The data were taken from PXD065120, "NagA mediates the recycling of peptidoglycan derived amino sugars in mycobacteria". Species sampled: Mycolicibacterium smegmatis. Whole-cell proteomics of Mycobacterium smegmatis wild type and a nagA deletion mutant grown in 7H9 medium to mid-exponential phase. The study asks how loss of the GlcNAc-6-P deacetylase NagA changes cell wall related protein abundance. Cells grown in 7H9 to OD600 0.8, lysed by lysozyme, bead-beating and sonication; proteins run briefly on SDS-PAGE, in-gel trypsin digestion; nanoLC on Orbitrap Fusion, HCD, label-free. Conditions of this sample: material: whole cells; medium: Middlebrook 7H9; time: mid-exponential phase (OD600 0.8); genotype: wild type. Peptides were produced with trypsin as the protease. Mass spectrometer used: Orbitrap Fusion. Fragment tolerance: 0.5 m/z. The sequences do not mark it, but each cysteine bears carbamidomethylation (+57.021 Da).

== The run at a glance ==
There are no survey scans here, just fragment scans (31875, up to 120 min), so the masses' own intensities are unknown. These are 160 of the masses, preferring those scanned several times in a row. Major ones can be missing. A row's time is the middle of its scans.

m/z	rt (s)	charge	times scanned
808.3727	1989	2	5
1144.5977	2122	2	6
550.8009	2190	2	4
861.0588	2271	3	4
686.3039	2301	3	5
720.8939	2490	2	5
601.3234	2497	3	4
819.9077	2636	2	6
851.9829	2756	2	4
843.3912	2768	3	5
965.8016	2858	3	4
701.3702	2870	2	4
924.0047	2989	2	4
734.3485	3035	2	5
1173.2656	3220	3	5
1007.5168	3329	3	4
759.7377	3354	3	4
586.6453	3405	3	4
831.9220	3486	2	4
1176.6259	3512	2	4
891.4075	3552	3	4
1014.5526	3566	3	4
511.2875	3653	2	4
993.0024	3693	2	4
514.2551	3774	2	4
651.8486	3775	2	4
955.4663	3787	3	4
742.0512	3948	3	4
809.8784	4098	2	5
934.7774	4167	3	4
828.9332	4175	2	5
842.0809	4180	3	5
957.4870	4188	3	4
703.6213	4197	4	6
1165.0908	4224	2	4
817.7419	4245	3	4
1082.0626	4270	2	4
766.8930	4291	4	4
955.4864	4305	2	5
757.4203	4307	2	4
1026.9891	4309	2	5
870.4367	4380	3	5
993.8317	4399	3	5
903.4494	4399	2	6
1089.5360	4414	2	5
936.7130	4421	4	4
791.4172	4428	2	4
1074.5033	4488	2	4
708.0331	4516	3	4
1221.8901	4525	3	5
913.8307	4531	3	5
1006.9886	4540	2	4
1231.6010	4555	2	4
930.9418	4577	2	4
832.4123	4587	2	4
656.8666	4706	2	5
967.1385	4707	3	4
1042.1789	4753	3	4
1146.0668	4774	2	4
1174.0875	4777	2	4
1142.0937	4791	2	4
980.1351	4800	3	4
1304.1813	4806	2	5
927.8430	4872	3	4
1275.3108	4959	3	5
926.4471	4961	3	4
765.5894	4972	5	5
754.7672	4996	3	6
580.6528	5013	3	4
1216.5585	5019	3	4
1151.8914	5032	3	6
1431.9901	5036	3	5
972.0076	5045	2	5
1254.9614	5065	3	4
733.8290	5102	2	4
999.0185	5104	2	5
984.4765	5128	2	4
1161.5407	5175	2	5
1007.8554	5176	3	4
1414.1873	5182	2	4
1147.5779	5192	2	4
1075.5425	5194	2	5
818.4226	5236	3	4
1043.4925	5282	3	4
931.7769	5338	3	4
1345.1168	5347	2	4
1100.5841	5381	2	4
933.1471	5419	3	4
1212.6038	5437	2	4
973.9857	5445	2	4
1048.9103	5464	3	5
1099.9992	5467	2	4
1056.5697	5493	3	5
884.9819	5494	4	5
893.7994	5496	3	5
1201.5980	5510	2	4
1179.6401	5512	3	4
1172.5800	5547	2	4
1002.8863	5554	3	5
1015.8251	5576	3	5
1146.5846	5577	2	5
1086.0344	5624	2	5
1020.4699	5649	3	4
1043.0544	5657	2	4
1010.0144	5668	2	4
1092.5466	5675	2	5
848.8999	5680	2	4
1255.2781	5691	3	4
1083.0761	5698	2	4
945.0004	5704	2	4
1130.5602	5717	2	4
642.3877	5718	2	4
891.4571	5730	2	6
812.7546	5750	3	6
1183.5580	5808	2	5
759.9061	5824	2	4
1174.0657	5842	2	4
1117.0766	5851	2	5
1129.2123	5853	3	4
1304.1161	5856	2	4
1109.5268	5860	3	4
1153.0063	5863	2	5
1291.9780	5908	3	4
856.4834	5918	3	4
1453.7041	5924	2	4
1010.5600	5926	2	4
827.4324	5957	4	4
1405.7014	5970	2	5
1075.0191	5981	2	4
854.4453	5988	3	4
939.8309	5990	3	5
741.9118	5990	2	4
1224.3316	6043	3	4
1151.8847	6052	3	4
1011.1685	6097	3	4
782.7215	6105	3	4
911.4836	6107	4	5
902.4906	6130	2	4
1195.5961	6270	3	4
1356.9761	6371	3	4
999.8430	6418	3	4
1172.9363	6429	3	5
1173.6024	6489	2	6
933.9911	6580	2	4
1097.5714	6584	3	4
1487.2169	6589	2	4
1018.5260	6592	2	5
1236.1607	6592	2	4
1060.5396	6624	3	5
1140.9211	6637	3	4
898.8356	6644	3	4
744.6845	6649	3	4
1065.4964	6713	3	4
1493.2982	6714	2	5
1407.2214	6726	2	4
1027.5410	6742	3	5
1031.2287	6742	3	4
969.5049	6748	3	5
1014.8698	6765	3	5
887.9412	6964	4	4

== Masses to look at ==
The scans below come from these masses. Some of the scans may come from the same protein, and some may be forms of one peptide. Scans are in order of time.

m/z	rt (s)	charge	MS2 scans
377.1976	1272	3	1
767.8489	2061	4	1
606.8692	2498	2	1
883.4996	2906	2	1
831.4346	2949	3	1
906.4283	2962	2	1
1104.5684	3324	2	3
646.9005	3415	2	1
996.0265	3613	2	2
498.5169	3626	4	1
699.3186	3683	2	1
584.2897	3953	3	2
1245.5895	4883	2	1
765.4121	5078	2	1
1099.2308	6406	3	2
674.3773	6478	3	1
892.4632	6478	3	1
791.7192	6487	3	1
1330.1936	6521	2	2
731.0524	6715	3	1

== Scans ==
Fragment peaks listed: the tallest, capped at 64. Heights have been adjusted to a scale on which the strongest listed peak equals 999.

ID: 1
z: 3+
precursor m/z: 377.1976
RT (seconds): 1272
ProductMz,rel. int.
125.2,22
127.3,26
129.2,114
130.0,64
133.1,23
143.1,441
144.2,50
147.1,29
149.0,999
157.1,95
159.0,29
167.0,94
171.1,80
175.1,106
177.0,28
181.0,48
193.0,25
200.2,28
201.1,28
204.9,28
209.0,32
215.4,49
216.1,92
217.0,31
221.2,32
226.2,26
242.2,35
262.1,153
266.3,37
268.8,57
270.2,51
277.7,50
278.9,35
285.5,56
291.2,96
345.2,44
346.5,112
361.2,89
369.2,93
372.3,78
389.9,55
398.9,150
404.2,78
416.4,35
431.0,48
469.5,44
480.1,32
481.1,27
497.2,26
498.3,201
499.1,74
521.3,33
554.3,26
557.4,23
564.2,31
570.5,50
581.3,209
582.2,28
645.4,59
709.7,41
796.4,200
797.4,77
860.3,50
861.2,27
Assignments: a(2) 129.2, b(2) 157.1, y(1) 175.1, y(5)+++ 216.1, a(3) 242.2, y(2) 262.1, b(3) 270.2, y(3) 361.2, y(4) 498.3, y(4) iso1 499.1, y(5) 645.4
Potential peptides:
#1 VGISQM(+15.99)HVSR, 99%
Source protein: RNA polymerase sigma-F factor (MSMEG_1804, A0QTD8)

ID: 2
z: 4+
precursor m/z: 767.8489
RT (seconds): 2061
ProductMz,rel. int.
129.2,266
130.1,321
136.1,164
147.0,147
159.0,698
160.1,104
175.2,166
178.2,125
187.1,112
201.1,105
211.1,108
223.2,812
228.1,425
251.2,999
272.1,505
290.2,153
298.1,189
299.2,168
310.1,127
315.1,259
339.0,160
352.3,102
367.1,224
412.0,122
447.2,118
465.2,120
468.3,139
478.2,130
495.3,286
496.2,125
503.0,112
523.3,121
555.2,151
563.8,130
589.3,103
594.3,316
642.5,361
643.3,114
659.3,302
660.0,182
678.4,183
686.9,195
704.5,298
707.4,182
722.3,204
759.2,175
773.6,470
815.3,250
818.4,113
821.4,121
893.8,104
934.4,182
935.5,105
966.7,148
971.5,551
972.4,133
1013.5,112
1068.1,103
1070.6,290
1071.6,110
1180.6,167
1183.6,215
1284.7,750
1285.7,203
Assignments: y(1)-H2O 129.2, imm Y 136.1, y(1) 147.0, imm W 159.0, b(2)-NH3 211.1, b(2) 228.1, y(2) 310.1, y(3) 367.1, y(4) 468.3, y(5) 555.2, b(6) 594.3, y(6) 642.5, y(6) iso1 643.3, y(12)++ 659.3, b(7) 722.3, y(14)++ 773.6, b(8) 821.4, b(9) 934.4, b(9) iso1 935.5, y(18)++ 1068.1, y(11) 1180.6
Potential peptides:
#1 VQATGHQVIWQCDPMHGNTHESSTGYK, 99%
Source protein: Phospho-2-dehydro-3-deoxyheptonate aldolase AroG (aroG, A0R033)

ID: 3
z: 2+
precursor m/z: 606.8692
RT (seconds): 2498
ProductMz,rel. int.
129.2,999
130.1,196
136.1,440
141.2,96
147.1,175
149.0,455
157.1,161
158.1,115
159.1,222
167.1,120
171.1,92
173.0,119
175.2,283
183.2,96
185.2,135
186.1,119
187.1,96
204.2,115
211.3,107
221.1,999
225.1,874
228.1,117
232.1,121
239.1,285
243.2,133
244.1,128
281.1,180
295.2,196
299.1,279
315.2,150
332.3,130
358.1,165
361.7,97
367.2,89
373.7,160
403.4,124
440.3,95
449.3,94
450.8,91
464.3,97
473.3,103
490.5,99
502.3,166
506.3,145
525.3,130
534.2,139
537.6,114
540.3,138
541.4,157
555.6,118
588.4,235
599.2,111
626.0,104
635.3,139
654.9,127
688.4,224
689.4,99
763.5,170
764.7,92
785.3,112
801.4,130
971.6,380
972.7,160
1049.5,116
Assignments: y(1)-H2O 129.2, y(1) 147.1, y(2) 204.2, b(2)-NH3 225.1, y(3)-NH3 315.2, y(3) 332.3, y(5) 502.3, b(5) 525.3, y(7) 688.4, y(7) iso1 689.4, y(8) 801.4, y(10) 971.6, y(10) iso1 972.7
Potential peptides:
#1 LKGLLADVAQGK, 99%
Source protein: Phospho-2-dehydro-3-deoxyheptonate aldolase AroG (aroG, A0R033)

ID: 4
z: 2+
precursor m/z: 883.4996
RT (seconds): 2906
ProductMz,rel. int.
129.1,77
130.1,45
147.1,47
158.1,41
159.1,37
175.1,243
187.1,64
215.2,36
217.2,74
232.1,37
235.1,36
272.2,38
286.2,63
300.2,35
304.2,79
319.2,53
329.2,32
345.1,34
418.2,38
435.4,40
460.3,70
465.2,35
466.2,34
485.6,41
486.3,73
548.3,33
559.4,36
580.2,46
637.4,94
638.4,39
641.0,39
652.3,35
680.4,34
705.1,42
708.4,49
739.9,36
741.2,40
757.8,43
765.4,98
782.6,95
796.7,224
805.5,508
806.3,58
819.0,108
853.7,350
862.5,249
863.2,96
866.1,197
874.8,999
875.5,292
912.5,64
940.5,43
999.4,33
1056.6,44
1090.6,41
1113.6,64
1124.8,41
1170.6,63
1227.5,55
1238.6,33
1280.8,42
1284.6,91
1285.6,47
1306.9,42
Assignments: y(1)-NH3 158.1, y(1) 175.1, b(2) 217.2, y(2)-H2O 286.2, y(2) 304.2, y(3) 460.3, b(4) 486.3, y(11)++ 641.0, b(14)++ 796.7, y(14)++ 819.0, b(8)-H2O 862.5, parent-H2O++ 874.8, y(8)-NH3 940.5, y(11) 1280.8, b(12) 1306.9
Potential peptides:
#1 ESLRPLLASLPERER, 90%
Source protein: RNA polymerase sigma-F factor (MSMEG_1804, A0QTD8)

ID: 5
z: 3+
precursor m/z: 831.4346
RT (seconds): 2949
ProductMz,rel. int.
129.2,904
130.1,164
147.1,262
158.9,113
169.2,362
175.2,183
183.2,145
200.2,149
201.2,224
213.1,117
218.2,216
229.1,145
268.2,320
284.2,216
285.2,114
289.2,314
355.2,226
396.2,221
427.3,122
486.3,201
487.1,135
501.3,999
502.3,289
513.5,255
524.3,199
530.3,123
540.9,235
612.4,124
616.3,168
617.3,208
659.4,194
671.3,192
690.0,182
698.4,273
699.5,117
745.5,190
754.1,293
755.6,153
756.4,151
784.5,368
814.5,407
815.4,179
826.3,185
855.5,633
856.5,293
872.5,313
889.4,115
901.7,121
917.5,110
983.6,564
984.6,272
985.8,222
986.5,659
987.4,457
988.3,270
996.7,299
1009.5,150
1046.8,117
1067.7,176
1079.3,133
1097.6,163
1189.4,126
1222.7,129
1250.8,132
Assignments: y(1)-H2O 129.2, y(1) 147.1, y(2)-NH3 201.2, y(2) 218.2, b(2)-NH3 268.2, y(3) 289.2, y(5) 501.3, y(5) iso1 502.3, y(6) 616.3, b(6) or y(12)++ 671.3, b(13)++ 690.0, b(14)++ 754.1, y(14)++ 755.6, b(7) 784.5, b(8) 855.5, b(8) iso1 856.5, y(8)-NH3 872.5, y(8) 889.4, b(9) 983.6, b(9) iso1 984.6, y(9) 986.5, y(9) iso1 987.4, b(18)++ 996.7, b(12) 1250.8
Potential peptides:
#1 QRLDSALAKPAVQQPSWDPDAAK, 98%
Source protein: Phospho-2-dehydro-3-deoxyheptonate aldolase AroG (aroG, A0R033)

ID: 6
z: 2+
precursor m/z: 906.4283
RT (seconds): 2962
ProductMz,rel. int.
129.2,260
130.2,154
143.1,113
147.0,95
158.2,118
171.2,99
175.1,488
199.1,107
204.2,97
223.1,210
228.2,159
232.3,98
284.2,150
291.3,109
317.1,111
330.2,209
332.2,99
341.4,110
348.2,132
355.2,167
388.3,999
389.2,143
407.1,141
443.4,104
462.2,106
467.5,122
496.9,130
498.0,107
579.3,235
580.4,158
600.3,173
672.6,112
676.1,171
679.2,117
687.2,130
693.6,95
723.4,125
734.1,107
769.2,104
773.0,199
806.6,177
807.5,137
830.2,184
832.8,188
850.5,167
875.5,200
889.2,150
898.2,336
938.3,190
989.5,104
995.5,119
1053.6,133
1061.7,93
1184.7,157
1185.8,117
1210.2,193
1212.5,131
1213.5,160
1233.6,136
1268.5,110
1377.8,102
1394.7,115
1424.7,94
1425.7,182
Assignments: y(1) 175.1, a(2) 223.1, y(2)-H2O 228.2, y(3) 317.1, y(4) 388.3, b(3) 407.1, b(5) 579.3, y(6) 600.3, y(9) 875.5, y(10) 989.5, b(11) 1212.5, y(12) 1233.6, b(13) 1424.7
Potential peptides:
#1 SYRGDMINGFAPDAAAR, 99%
Source protein: Phospho-2-dehydro-3-deoxyheptonate aldolase AroG (aroG, A0R033)

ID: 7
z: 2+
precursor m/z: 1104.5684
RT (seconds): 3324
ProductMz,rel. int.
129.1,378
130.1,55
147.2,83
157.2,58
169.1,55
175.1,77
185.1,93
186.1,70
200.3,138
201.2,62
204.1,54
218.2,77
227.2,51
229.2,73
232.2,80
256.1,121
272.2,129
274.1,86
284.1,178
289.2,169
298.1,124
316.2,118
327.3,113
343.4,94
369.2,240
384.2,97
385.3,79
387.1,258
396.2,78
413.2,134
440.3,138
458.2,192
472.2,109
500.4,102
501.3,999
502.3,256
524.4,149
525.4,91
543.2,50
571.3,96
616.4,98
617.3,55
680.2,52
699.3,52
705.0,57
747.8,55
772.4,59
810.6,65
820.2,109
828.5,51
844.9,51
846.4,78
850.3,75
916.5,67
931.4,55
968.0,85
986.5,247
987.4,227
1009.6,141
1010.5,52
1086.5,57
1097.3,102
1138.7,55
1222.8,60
Compared with scan 5, the neutral mass is about 284.16 Da lighter. The peaks in common include scan 5's y(1), y(2), y(3), y(5), y(6) and y(9). Shifted by that mass: scan 5's b(7) to 500.4 (b(5) here), b(8) to 571.3 (b(6) here), b(9) to 699.3 (b(7) here).
Assignments: y(1)-H2O 129.1, y(1) 147.2, y(2) 218.2, b(2) 229.2, y(3)-NH3 272.2, y(3) 289.2, b(3)-H2O 298.1, b(3) 316.2, b(4)-H2O 369.2, b(4) 387.1, a(5) 472.2, b(5) 500.4, y(5) 501.3, y(5) iso1 502.3, a(6) 543.2, b(6) 571.3, y(6) 616.4, b(7) 699.3, y(9) 986.5, b(12) 1222.8
Potential peptides:
#1 LDSALAKPAVQQPSWDPDAAK, 99%
Source protein: Phospho-2-dehydro-3-deoxyheptonate aldolase AroG (aroG, A0R033)

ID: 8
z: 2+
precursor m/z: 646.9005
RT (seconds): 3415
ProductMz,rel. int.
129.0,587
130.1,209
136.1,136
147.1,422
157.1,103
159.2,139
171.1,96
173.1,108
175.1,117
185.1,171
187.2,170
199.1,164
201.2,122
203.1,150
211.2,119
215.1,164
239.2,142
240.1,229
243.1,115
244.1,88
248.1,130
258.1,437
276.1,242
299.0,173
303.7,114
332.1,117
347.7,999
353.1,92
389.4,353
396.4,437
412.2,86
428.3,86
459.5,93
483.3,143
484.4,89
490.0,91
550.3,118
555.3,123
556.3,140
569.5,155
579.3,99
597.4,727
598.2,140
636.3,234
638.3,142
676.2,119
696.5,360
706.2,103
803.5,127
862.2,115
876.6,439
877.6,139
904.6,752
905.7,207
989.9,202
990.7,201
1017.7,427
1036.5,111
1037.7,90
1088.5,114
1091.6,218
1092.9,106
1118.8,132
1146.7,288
Assignments: y(1)-H2O 129.0, y(1) 147.1, b(2)-NH3 239.2, y(2) 276.1, b(6)++ 347.7, y(3) 389.4, b(7)++ or y(7)-H2O++ 396.4, b(5)-H2O 579.3, b(5) 597.4, y(6) 696.5, b(8) 904.6, b(8) iso1 905.7, b(9) 1017.7, y(9) 1037.7, a(10) 1118.8, b(10) 1146.7
Potential peptides:
#1 VRDLLPPIIEK, 98%
Source protein: Phospho-2-dehydro-3-deoxyheptonate aldolase AroG (aroG, A0R033)

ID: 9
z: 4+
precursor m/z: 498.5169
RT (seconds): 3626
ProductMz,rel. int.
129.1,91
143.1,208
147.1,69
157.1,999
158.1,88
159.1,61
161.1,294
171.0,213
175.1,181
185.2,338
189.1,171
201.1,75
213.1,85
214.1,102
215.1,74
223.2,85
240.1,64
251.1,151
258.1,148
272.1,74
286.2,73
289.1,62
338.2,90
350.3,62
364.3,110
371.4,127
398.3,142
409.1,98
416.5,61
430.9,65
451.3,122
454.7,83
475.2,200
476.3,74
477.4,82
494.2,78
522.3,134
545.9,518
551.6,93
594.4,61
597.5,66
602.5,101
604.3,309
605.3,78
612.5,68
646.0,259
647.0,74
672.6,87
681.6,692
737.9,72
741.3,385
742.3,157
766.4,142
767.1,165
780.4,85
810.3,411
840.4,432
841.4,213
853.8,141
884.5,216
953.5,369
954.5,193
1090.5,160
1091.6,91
Assignments: y(1)-H2O or a(2) 157.1, y(1) 175.1, b(2) 185.2, a(3) 258.1, y(2)-NH3 272.1, b(3) 286.2, y(2) 289.1, y(5)++ 371.4, y(10)+++ 430.9, b(10)++ 451.3, y(11)+++ 454.7, y(3) 475.2, y(3) iso1 476.3, y(7)++ 477.4, parent-H2O++++ 494.2, y(8)++ 545.9, y(9)++ 602.5, y(4) 604.3, y(4) iso1 605.3, b(7)-H2O 612.5, y(10)++ 646.0, y(11)-H2O++ 672.6, y(11)++ 681.6, y(12)++ 737.9, y(5) 741.3, y(5) iso1 742.3, y(13)++ 766.4, y(14)++ 810.3, y(6) 840.4, y(6) iso1 841.4, y(15)++ 853.8, y(7) 953.5, y(7) iso1 954.5, y(8) 1090.5, y(8) iso1 1091.6
Potential peptides:
#1 ALTSSGLASLHLVHEWNR, 99%
Source protein: Phospho-2-dehydro-3-deoxyheptonate aldolase AroG (aroG, A0R033)

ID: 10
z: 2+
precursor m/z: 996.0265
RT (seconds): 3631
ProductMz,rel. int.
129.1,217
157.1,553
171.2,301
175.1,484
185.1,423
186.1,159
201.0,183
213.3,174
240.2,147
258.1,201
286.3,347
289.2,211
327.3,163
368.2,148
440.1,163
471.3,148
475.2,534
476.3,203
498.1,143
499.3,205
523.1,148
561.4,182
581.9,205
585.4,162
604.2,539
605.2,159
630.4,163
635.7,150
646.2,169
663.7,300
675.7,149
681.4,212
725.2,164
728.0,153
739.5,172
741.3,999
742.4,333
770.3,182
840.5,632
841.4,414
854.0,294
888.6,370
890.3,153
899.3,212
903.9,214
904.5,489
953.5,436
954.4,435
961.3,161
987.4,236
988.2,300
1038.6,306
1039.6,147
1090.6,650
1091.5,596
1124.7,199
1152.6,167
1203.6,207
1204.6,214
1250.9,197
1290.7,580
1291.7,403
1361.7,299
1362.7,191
Same neutral mass as scan 9, at another charge and at about the same time. Shared peaks include that scan's y(2), y(3), y(4), y(5), y(6), y(7), y(8) and y(11)++.
Assignments: a(2) or y(1)-H2O 157.1, y(1) 175.1, b(2) 185.1, a(3) 258.1, b(3) 286.3, y(2) 289.2, y(3) 475.2, y(3) iso1 476.3, b(6)-H2O 499.3, y(4) 604.2, y(4) iso1 605.2, b(7) 630.4, y(11)++ 681.4, y(5) 741.3, y(5) iso1 742.4, b(9)-H2O 770.3, y(6) 840.5, y(6) iso1 841.4, y(16)++ 904.5, y(7) 953.5, b(11) 1038.6, b(11) iso1 1039.6, y(8) 1090.6, y(9) 1203.6, y(10) 1290.7, y(10) iso1 1291.7, y(11) 1361.7, y(11) iso1 1362.7
Potential peptides:
#1 ALTSSGLASLHLVHEWNR, 99%
Source protein: Phospho-2-dehydro-3-deoxyheptonate aldolase AroG (aroG, A0R033)

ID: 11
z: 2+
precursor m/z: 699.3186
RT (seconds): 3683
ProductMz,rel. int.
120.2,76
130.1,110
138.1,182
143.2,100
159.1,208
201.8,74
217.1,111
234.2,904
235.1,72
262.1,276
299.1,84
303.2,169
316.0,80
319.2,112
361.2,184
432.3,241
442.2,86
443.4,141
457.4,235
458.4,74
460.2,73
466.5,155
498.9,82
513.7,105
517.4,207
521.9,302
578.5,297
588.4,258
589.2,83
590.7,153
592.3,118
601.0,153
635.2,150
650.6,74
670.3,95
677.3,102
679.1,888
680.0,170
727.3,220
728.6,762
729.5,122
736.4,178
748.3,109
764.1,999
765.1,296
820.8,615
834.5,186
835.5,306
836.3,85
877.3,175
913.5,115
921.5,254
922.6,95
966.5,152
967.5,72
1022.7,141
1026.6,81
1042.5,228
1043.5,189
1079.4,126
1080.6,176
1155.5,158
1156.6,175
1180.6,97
Assignments: imm F 120.2, a(2) 143.2, y(3) 361.2, b(4) 432.3, y(4)-NH3 443.4, y(4) 460.2, y(5) 517.4, b(6) 650.6, y(6) 677.3, y(7) 748.3, y(8) 835.5, y(8) iso1 836.3, b(9)-NH3 921.5, b(9)-NH3 iso1 922.6, y(9) 966.5, y(9) iso1 967.5
Potential peptides:
#1 GLNFMSACGVADR, 90%
Source protein: Phospho-2-dehydro-3-deoxyheptonate aldolase AroG (aroG, A0R033)

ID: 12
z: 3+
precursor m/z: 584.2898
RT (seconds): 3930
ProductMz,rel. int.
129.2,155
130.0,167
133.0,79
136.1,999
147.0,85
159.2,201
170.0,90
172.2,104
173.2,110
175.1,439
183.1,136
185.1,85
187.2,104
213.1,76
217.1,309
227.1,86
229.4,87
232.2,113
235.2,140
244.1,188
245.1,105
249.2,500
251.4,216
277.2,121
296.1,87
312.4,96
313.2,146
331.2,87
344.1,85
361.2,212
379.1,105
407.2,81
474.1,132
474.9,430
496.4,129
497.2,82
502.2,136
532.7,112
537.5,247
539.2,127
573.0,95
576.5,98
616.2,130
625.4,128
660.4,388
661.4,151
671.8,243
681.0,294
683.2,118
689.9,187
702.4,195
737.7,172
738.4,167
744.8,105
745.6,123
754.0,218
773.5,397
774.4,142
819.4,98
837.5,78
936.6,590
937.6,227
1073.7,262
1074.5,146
Assignments: imm Y 136.1, imm W 159.2, y(1) 175.1, a(2) 249.2, b(2) 277.2, y(3) 361.2, b(4)-H2O 502.2, y(8)++ or b(9)-H2O++ 537.5, y(9)++ 573.0, y(5) 660.4, y(5) iso1 661.4, y(6) 773.5, y(6) iso1 774.4, y(13)++ 819.4, y(7) 936.6, y(7) iso1 937.6, y(8) 1073.7, y(8) iso1 1074.5
Potential peptides:
#1 LYDQSAHYLWIGER, 99%
Source protein: Phospho-2-dehydro-3-deoxyheptonate aldolase AroG (aroG, A0R033)

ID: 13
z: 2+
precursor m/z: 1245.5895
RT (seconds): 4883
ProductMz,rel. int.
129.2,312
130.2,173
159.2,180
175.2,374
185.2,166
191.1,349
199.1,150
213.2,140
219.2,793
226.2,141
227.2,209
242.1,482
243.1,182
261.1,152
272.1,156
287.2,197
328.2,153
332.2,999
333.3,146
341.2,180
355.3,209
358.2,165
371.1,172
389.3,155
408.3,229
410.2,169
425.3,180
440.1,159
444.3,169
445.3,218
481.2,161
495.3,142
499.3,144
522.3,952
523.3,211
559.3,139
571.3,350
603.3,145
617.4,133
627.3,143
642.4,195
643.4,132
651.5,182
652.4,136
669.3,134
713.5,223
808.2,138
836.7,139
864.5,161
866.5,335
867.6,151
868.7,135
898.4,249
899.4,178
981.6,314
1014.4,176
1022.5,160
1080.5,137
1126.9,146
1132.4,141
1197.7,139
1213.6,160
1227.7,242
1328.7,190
Assignments: y(1) 175.2, a(2) 191.1, b(2) 219.2, b(3) 332.2, y(3)-NH3 408.3, y(3) 425.3, b(4) 445.3, y(4) 522.3, y(4) iso1 523.3, y(5) 651.5, y(7) 866.5, y(7) iso1 867.6, y(8) 981.6, y(9) 1080.5, y(10) 1227.7, y(11) 1328.7
Potential peptides:
#1 AFLLQGGDCAETFVDNTEPHIR, 99%
Source protein: Phospho-2-dehydro-3-deoxyheptonate aldolase AroG (aroG, A0R033)

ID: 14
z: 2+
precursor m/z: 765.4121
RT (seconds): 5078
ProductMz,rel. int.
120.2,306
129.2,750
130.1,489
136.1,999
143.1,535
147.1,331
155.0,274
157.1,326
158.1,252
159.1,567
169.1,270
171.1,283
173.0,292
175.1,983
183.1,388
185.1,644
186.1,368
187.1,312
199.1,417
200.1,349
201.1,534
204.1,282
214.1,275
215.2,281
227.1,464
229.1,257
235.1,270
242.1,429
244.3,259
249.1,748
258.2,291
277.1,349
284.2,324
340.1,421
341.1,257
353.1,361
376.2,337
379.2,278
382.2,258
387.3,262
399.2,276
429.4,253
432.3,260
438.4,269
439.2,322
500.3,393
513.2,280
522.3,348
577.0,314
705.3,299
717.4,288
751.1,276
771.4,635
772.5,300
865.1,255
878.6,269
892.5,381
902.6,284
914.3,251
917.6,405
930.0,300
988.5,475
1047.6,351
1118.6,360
Assignments: a(2) or y(1)-H2O 157.1, y(1) 175.1, b(2) 185.1, y(2)-H2O 214.1, y(2)-NH3 215.2, y(4) 376.2, b(4) 429.4, y(7) 717.4, y(9) 917.6, y(10) 988.5
Potential peptides:
#1 LAEDLATVDILSGGR, 90%
Source protein: Luciferase-like monooxygenase (MSMEI_3502, I7FES0)

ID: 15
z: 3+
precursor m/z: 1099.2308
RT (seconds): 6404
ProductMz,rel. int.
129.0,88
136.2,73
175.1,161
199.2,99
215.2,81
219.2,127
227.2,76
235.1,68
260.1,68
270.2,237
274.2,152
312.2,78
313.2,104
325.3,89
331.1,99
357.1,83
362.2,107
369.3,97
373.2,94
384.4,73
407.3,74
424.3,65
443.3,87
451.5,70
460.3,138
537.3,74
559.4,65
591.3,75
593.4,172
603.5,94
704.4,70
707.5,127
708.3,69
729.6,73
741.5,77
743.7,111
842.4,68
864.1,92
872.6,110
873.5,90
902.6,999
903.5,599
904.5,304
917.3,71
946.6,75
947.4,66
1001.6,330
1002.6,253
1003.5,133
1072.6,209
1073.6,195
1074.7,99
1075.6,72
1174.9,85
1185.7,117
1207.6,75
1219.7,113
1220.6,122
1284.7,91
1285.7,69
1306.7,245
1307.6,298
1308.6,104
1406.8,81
Assignments: a(2) 129.0, y(1) 175.1, b(3) 270.2, y(2) 274.2, b(4) 369.3, b(8)++ 384.4, y(4)-NH3 443.3, y(4) 460.3, y(5) 591.3, b(11)++ 593.4, y(6) 704.4, b(13)++ 707.5, b(17)++ 872.6, y(8) 902.6, y(8) iso1 903.5, y(9) 1001.6, y(9) iso1 1002.6, y(10) 1072.6, b(11) 1185.7, y(11) 1219.7, b(12) 1284.7, b(12) iso1 1285.7, y(12) 1306.7
Potential peptides:
#1 VGLVNAVNRFDVEAGSDFVSFAVPTIMGEVR, 99%
Source protein: RNA polymerase sigma-F factor (MSMEG_1804, A0QTD8)

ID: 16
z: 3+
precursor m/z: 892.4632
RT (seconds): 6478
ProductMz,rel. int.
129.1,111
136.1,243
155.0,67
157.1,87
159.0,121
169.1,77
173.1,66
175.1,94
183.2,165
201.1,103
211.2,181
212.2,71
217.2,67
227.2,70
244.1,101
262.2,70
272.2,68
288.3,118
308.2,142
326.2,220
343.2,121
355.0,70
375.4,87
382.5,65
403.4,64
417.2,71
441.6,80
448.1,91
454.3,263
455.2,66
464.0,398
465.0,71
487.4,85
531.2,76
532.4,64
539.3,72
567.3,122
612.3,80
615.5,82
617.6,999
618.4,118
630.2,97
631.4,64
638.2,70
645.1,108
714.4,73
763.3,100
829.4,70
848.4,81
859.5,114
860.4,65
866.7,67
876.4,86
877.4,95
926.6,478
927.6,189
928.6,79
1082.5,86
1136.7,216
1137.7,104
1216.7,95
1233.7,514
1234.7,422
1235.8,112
Assignments: y(1)-H2O 157.1, imm W 159.0, y(1) 175.1, b(2)-H2O 244.1, b(2) 262.2, y(2) 288.3, y(3) 417.2, b(3) 448.1, y(8)++ 464.0, b(8)++ 487.4, b(4)-H2O 531.2, y(11)++ 617.6, b(5)-H2O 630.2, y(6)-H2O 714.4, b(6) 763.3, y(7) 829.4, a(7) 848.4, b(7)-NH3 859.5, b(7)-NH3 iso1 860.4, b(15)-H2O++ 866.7, b(7) 876.4, y(8) 926.6, y(8) iso1 927.6, y(10) 1136.7, y(10) iso1 1137.7, y(11)-NH3 1216.7, y(11) 1233.7, y(11) iso1 1234.7
Potential peptides:
#1 M(+15.99)NWTVDIPIDQLPPLPPLSDELR, 99%
Source protein: Phospho-2-dehydro-3-deoxyheptonate aldolase AroG (aroG, A0R033)

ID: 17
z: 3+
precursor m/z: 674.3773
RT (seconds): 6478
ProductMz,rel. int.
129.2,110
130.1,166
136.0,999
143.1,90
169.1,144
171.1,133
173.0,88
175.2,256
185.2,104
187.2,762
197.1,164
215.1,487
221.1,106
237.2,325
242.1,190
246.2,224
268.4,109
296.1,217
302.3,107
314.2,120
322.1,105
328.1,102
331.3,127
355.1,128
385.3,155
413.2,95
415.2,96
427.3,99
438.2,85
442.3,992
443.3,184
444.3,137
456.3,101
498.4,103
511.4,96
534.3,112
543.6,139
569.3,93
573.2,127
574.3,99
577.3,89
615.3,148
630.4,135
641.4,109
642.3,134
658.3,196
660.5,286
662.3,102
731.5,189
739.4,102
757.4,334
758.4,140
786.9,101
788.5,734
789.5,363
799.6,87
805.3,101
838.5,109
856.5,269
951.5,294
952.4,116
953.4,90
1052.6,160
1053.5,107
Assignments: imm Y 136.0, a(2) 187.2, b(2)-H2O 197.1, b(2) 215.1, y(2) 246.2, y(4) 442.3, y(4) iso1 443.3, b(4) 456.3, b(5)-H2O 569.3, a(6) 630.4, y(6) 660.5, y(7) 731.5, b(7) 757.4, b(7) iso1 758.4, y(8) 788.5, y(8) iso1 789.5, b(8)-H2O or y(16)-H2O++ 838.5, b(8) 856.5, y(9) 951.5, y(9) iso1 952.4, y(10) 1052.6, y(10) iso1 1053.5
Potential peptides:
#1 TLLQMAVVLTYGASMPVVK, 99%
Source protein: Phospho-2-dehydro-3-deoxyheptonate aldolase AroG (aroG, A0R033)

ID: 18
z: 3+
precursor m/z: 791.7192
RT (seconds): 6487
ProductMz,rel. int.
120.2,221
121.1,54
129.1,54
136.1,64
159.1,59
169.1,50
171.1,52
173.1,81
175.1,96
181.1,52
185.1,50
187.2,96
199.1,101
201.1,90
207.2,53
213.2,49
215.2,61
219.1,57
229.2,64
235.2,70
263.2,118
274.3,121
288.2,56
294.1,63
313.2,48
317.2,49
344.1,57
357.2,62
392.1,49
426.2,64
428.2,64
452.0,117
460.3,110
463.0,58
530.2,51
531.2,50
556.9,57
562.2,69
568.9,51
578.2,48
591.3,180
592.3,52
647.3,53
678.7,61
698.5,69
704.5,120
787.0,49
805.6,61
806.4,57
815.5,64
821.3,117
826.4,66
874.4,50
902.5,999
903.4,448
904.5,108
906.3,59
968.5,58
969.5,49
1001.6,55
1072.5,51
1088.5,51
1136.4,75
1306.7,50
Relative to scan 15, this peptide measures about 922.53 Da lighter. Recurring here: that scan's y(1), y(2), y(4), y(5), y(6), y(8), y(9) and y(12). Moved by the same mass: that scan's b(11) to 263.2 (b(2) here).
Assignments: y(1) 175.1, a(2) 235.2, b(2) 263.2, y(2) 274.3, b(3)-H2O 344.1, y(8)++ 452.0, y(4) 460.3, b(5) 562.2, y(5) 591.3, y(5) iso1 592.3, y(6) 704.5, y(7) 805.6, b(8) 821.3, y(8) 902.5, y(8) iso1 903.4, b(9) 968.5, y(9) 1001.6, b(11)-H2O 1136.4, y(12) 1306.7
Potential peptides:
#1 FDVEAGSDFVSFAVPTIMGEVR, 99%
Source protein: RNA polymerase sigma-F factor (MSMEG_1804, A0QTD8)

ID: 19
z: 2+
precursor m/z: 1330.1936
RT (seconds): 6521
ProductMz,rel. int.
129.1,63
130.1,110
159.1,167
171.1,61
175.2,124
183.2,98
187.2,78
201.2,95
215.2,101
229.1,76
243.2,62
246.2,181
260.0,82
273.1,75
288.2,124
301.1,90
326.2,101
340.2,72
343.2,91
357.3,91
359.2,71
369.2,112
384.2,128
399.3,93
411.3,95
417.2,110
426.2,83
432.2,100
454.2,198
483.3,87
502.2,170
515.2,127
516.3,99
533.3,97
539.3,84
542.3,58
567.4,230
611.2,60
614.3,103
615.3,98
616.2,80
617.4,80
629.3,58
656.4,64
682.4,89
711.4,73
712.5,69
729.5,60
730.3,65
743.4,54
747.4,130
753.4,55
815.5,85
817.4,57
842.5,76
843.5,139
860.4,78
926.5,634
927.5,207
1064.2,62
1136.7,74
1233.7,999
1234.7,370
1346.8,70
Against scan 16, this peptide measures about 16.00 Da lighter. Shared peaks include that scan's y(1), y(2), y(3), y(8), y(10), y(11) and y(11)++. Shifted by that mass: scan 16's b(2) to 246.2, b(3) to 432.2, b(6) to 747.4, b(7) to 860.4.
Assignments: imm W 159.1, y(1) 175.2, b(2)-NH3 229.1, b(2) 246.2, y(2) 288.2, y(3)-H2O 399.3, y(3) 417.2, b(3) 432.2, b(4)-H2O 515.2, b(4) 533.3, b(5)-H2O 614.3, y(11)++ 617.4, b(6)-NH3 730.3, b(6) 747.4, b(7)-H2O 842.5, b(7) 860.4, y(8) 926.5, y(8) iso1 927.5, y(19)++ 1064.2, y(10) 1136.7, y(11) 1233.7, y(11) iso1 1234.7, y(12) 1346.8
Potential peptides:
#1 MNWTVDIPIDQLPPLPPLSDELR, 99%
Source protein: Phospho-2-dehydro-3-deoxyheptonate aldolase AroG (aroG, A0R033)

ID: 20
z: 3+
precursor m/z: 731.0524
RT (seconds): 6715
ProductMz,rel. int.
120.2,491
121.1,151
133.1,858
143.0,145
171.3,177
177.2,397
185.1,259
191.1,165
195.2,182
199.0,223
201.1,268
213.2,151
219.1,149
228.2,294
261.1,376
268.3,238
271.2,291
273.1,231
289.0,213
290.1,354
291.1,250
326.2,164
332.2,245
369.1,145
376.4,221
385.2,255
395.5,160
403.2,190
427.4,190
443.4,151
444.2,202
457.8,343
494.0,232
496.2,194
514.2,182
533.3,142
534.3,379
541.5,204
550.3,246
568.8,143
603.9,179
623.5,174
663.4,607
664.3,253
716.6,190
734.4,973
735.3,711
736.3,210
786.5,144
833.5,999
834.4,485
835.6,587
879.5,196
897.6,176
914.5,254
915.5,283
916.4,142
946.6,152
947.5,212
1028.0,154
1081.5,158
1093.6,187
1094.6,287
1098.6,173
Assignments: imm F 120.2, b(2) 228.2, y(2)-NH3 273.1, y(2) 290.1, y(5)++ 332.2, y(3) 403.2, b(8)++ 457.8, b(9)++ 514.2, y(4) 534.3, b(11)++ 623.5, y(5) 663.4, y(5) iso1 664.3, y(6) 734.4, y(7) 833.5, y(7) iso1 834.4, b(8) 914.5, y(8) 946.6, y(9) 1093.6, b(10) 1098.6
Potential peptides:
#1 LNTQQSLELAFLVAEMLRD, 99%
Source protein: Phospho-2-dehydro-3-deoxyheptonate aldolase AroG (aroG, A0R033)

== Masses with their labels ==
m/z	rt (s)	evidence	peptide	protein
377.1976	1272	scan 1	VGISQM(+15.99)HVSR	RNA polymerase sigma-F factor (A0QTD8)
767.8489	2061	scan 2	VQATGHQVIWQCDPMHGNTHESSTGYK	aroG
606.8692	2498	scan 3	LKGLLADVAQGK	aroG
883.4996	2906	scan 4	ESLRPLLASLPERER	RNA polymerase sigma-F factor (A0QTD8)
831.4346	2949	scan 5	QRLDSALAKPAVQQPSWDPDAAK	aroG
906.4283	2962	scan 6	SYRGDMINGFAPDAAAR	aroG
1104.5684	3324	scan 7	LDSALAKPAVQQPSWDPDAAK	aroG
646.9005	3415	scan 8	VRDLLPPIIEK	aroG
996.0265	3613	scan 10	ALTSSGLASLHLVHEWNR	aroG
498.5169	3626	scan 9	ALTSSGLASLHLVHEWNR	aroG
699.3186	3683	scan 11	GLNFMSACGVADR	aroG
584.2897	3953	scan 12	LYDQSAHYLWIGER	aroG
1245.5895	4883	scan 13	AFLLQGGDCAETFVDNTEPHIR	aroG
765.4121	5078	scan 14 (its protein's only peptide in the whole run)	LAEDLATVDILSGGR	Luciferase-like monooxygenase (I7FES0) (rests on one peptide)
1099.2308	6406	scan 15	VGLVNAVNRFDVEAGSDFVSFAVPTIMGEVR	RNA polymerase sigma-F factor (A0QTD8)
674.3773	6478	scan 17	TLLQMAVVLTYGASMPVVK	aroG
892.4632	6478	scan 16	M(+15.99)NWTVDIPIDQLPPLPPLSDELR	aroG
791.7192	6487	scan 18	FDVEAGSDFVSFAVPTIMGEVR	RNA polymerase sigma-F factor (A0QTD8)
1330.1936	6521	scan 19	MNWTVDIPIDQLPPLPPLSDELR	aroG
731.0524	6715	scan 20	LNTQQSLELAFLVAEMLRD	aroG

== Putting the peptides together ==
- Scans 1, 4, 15 and 18: 4 peptides of RNA polymerase sigma-F factor (MSMEG_1804, A0QTD8). These scans cover residues 63-93, 193-207 and 227-236 of its 250 residues.
- Scans 2, 3, 5, 6, 7, 8, 9, 10, 11, 12, 13, 16, 17, 19 and 20: 13 peptides of Phospho-2-dehydro-3-deoxyheptonate aldolase AroG (aroG, A0R033). These scans cover residues 1-46, 67-100, 105-123, 146-162, 185-202, 224-236, 273-286, 345-382 and 446-464 of its 464 residues.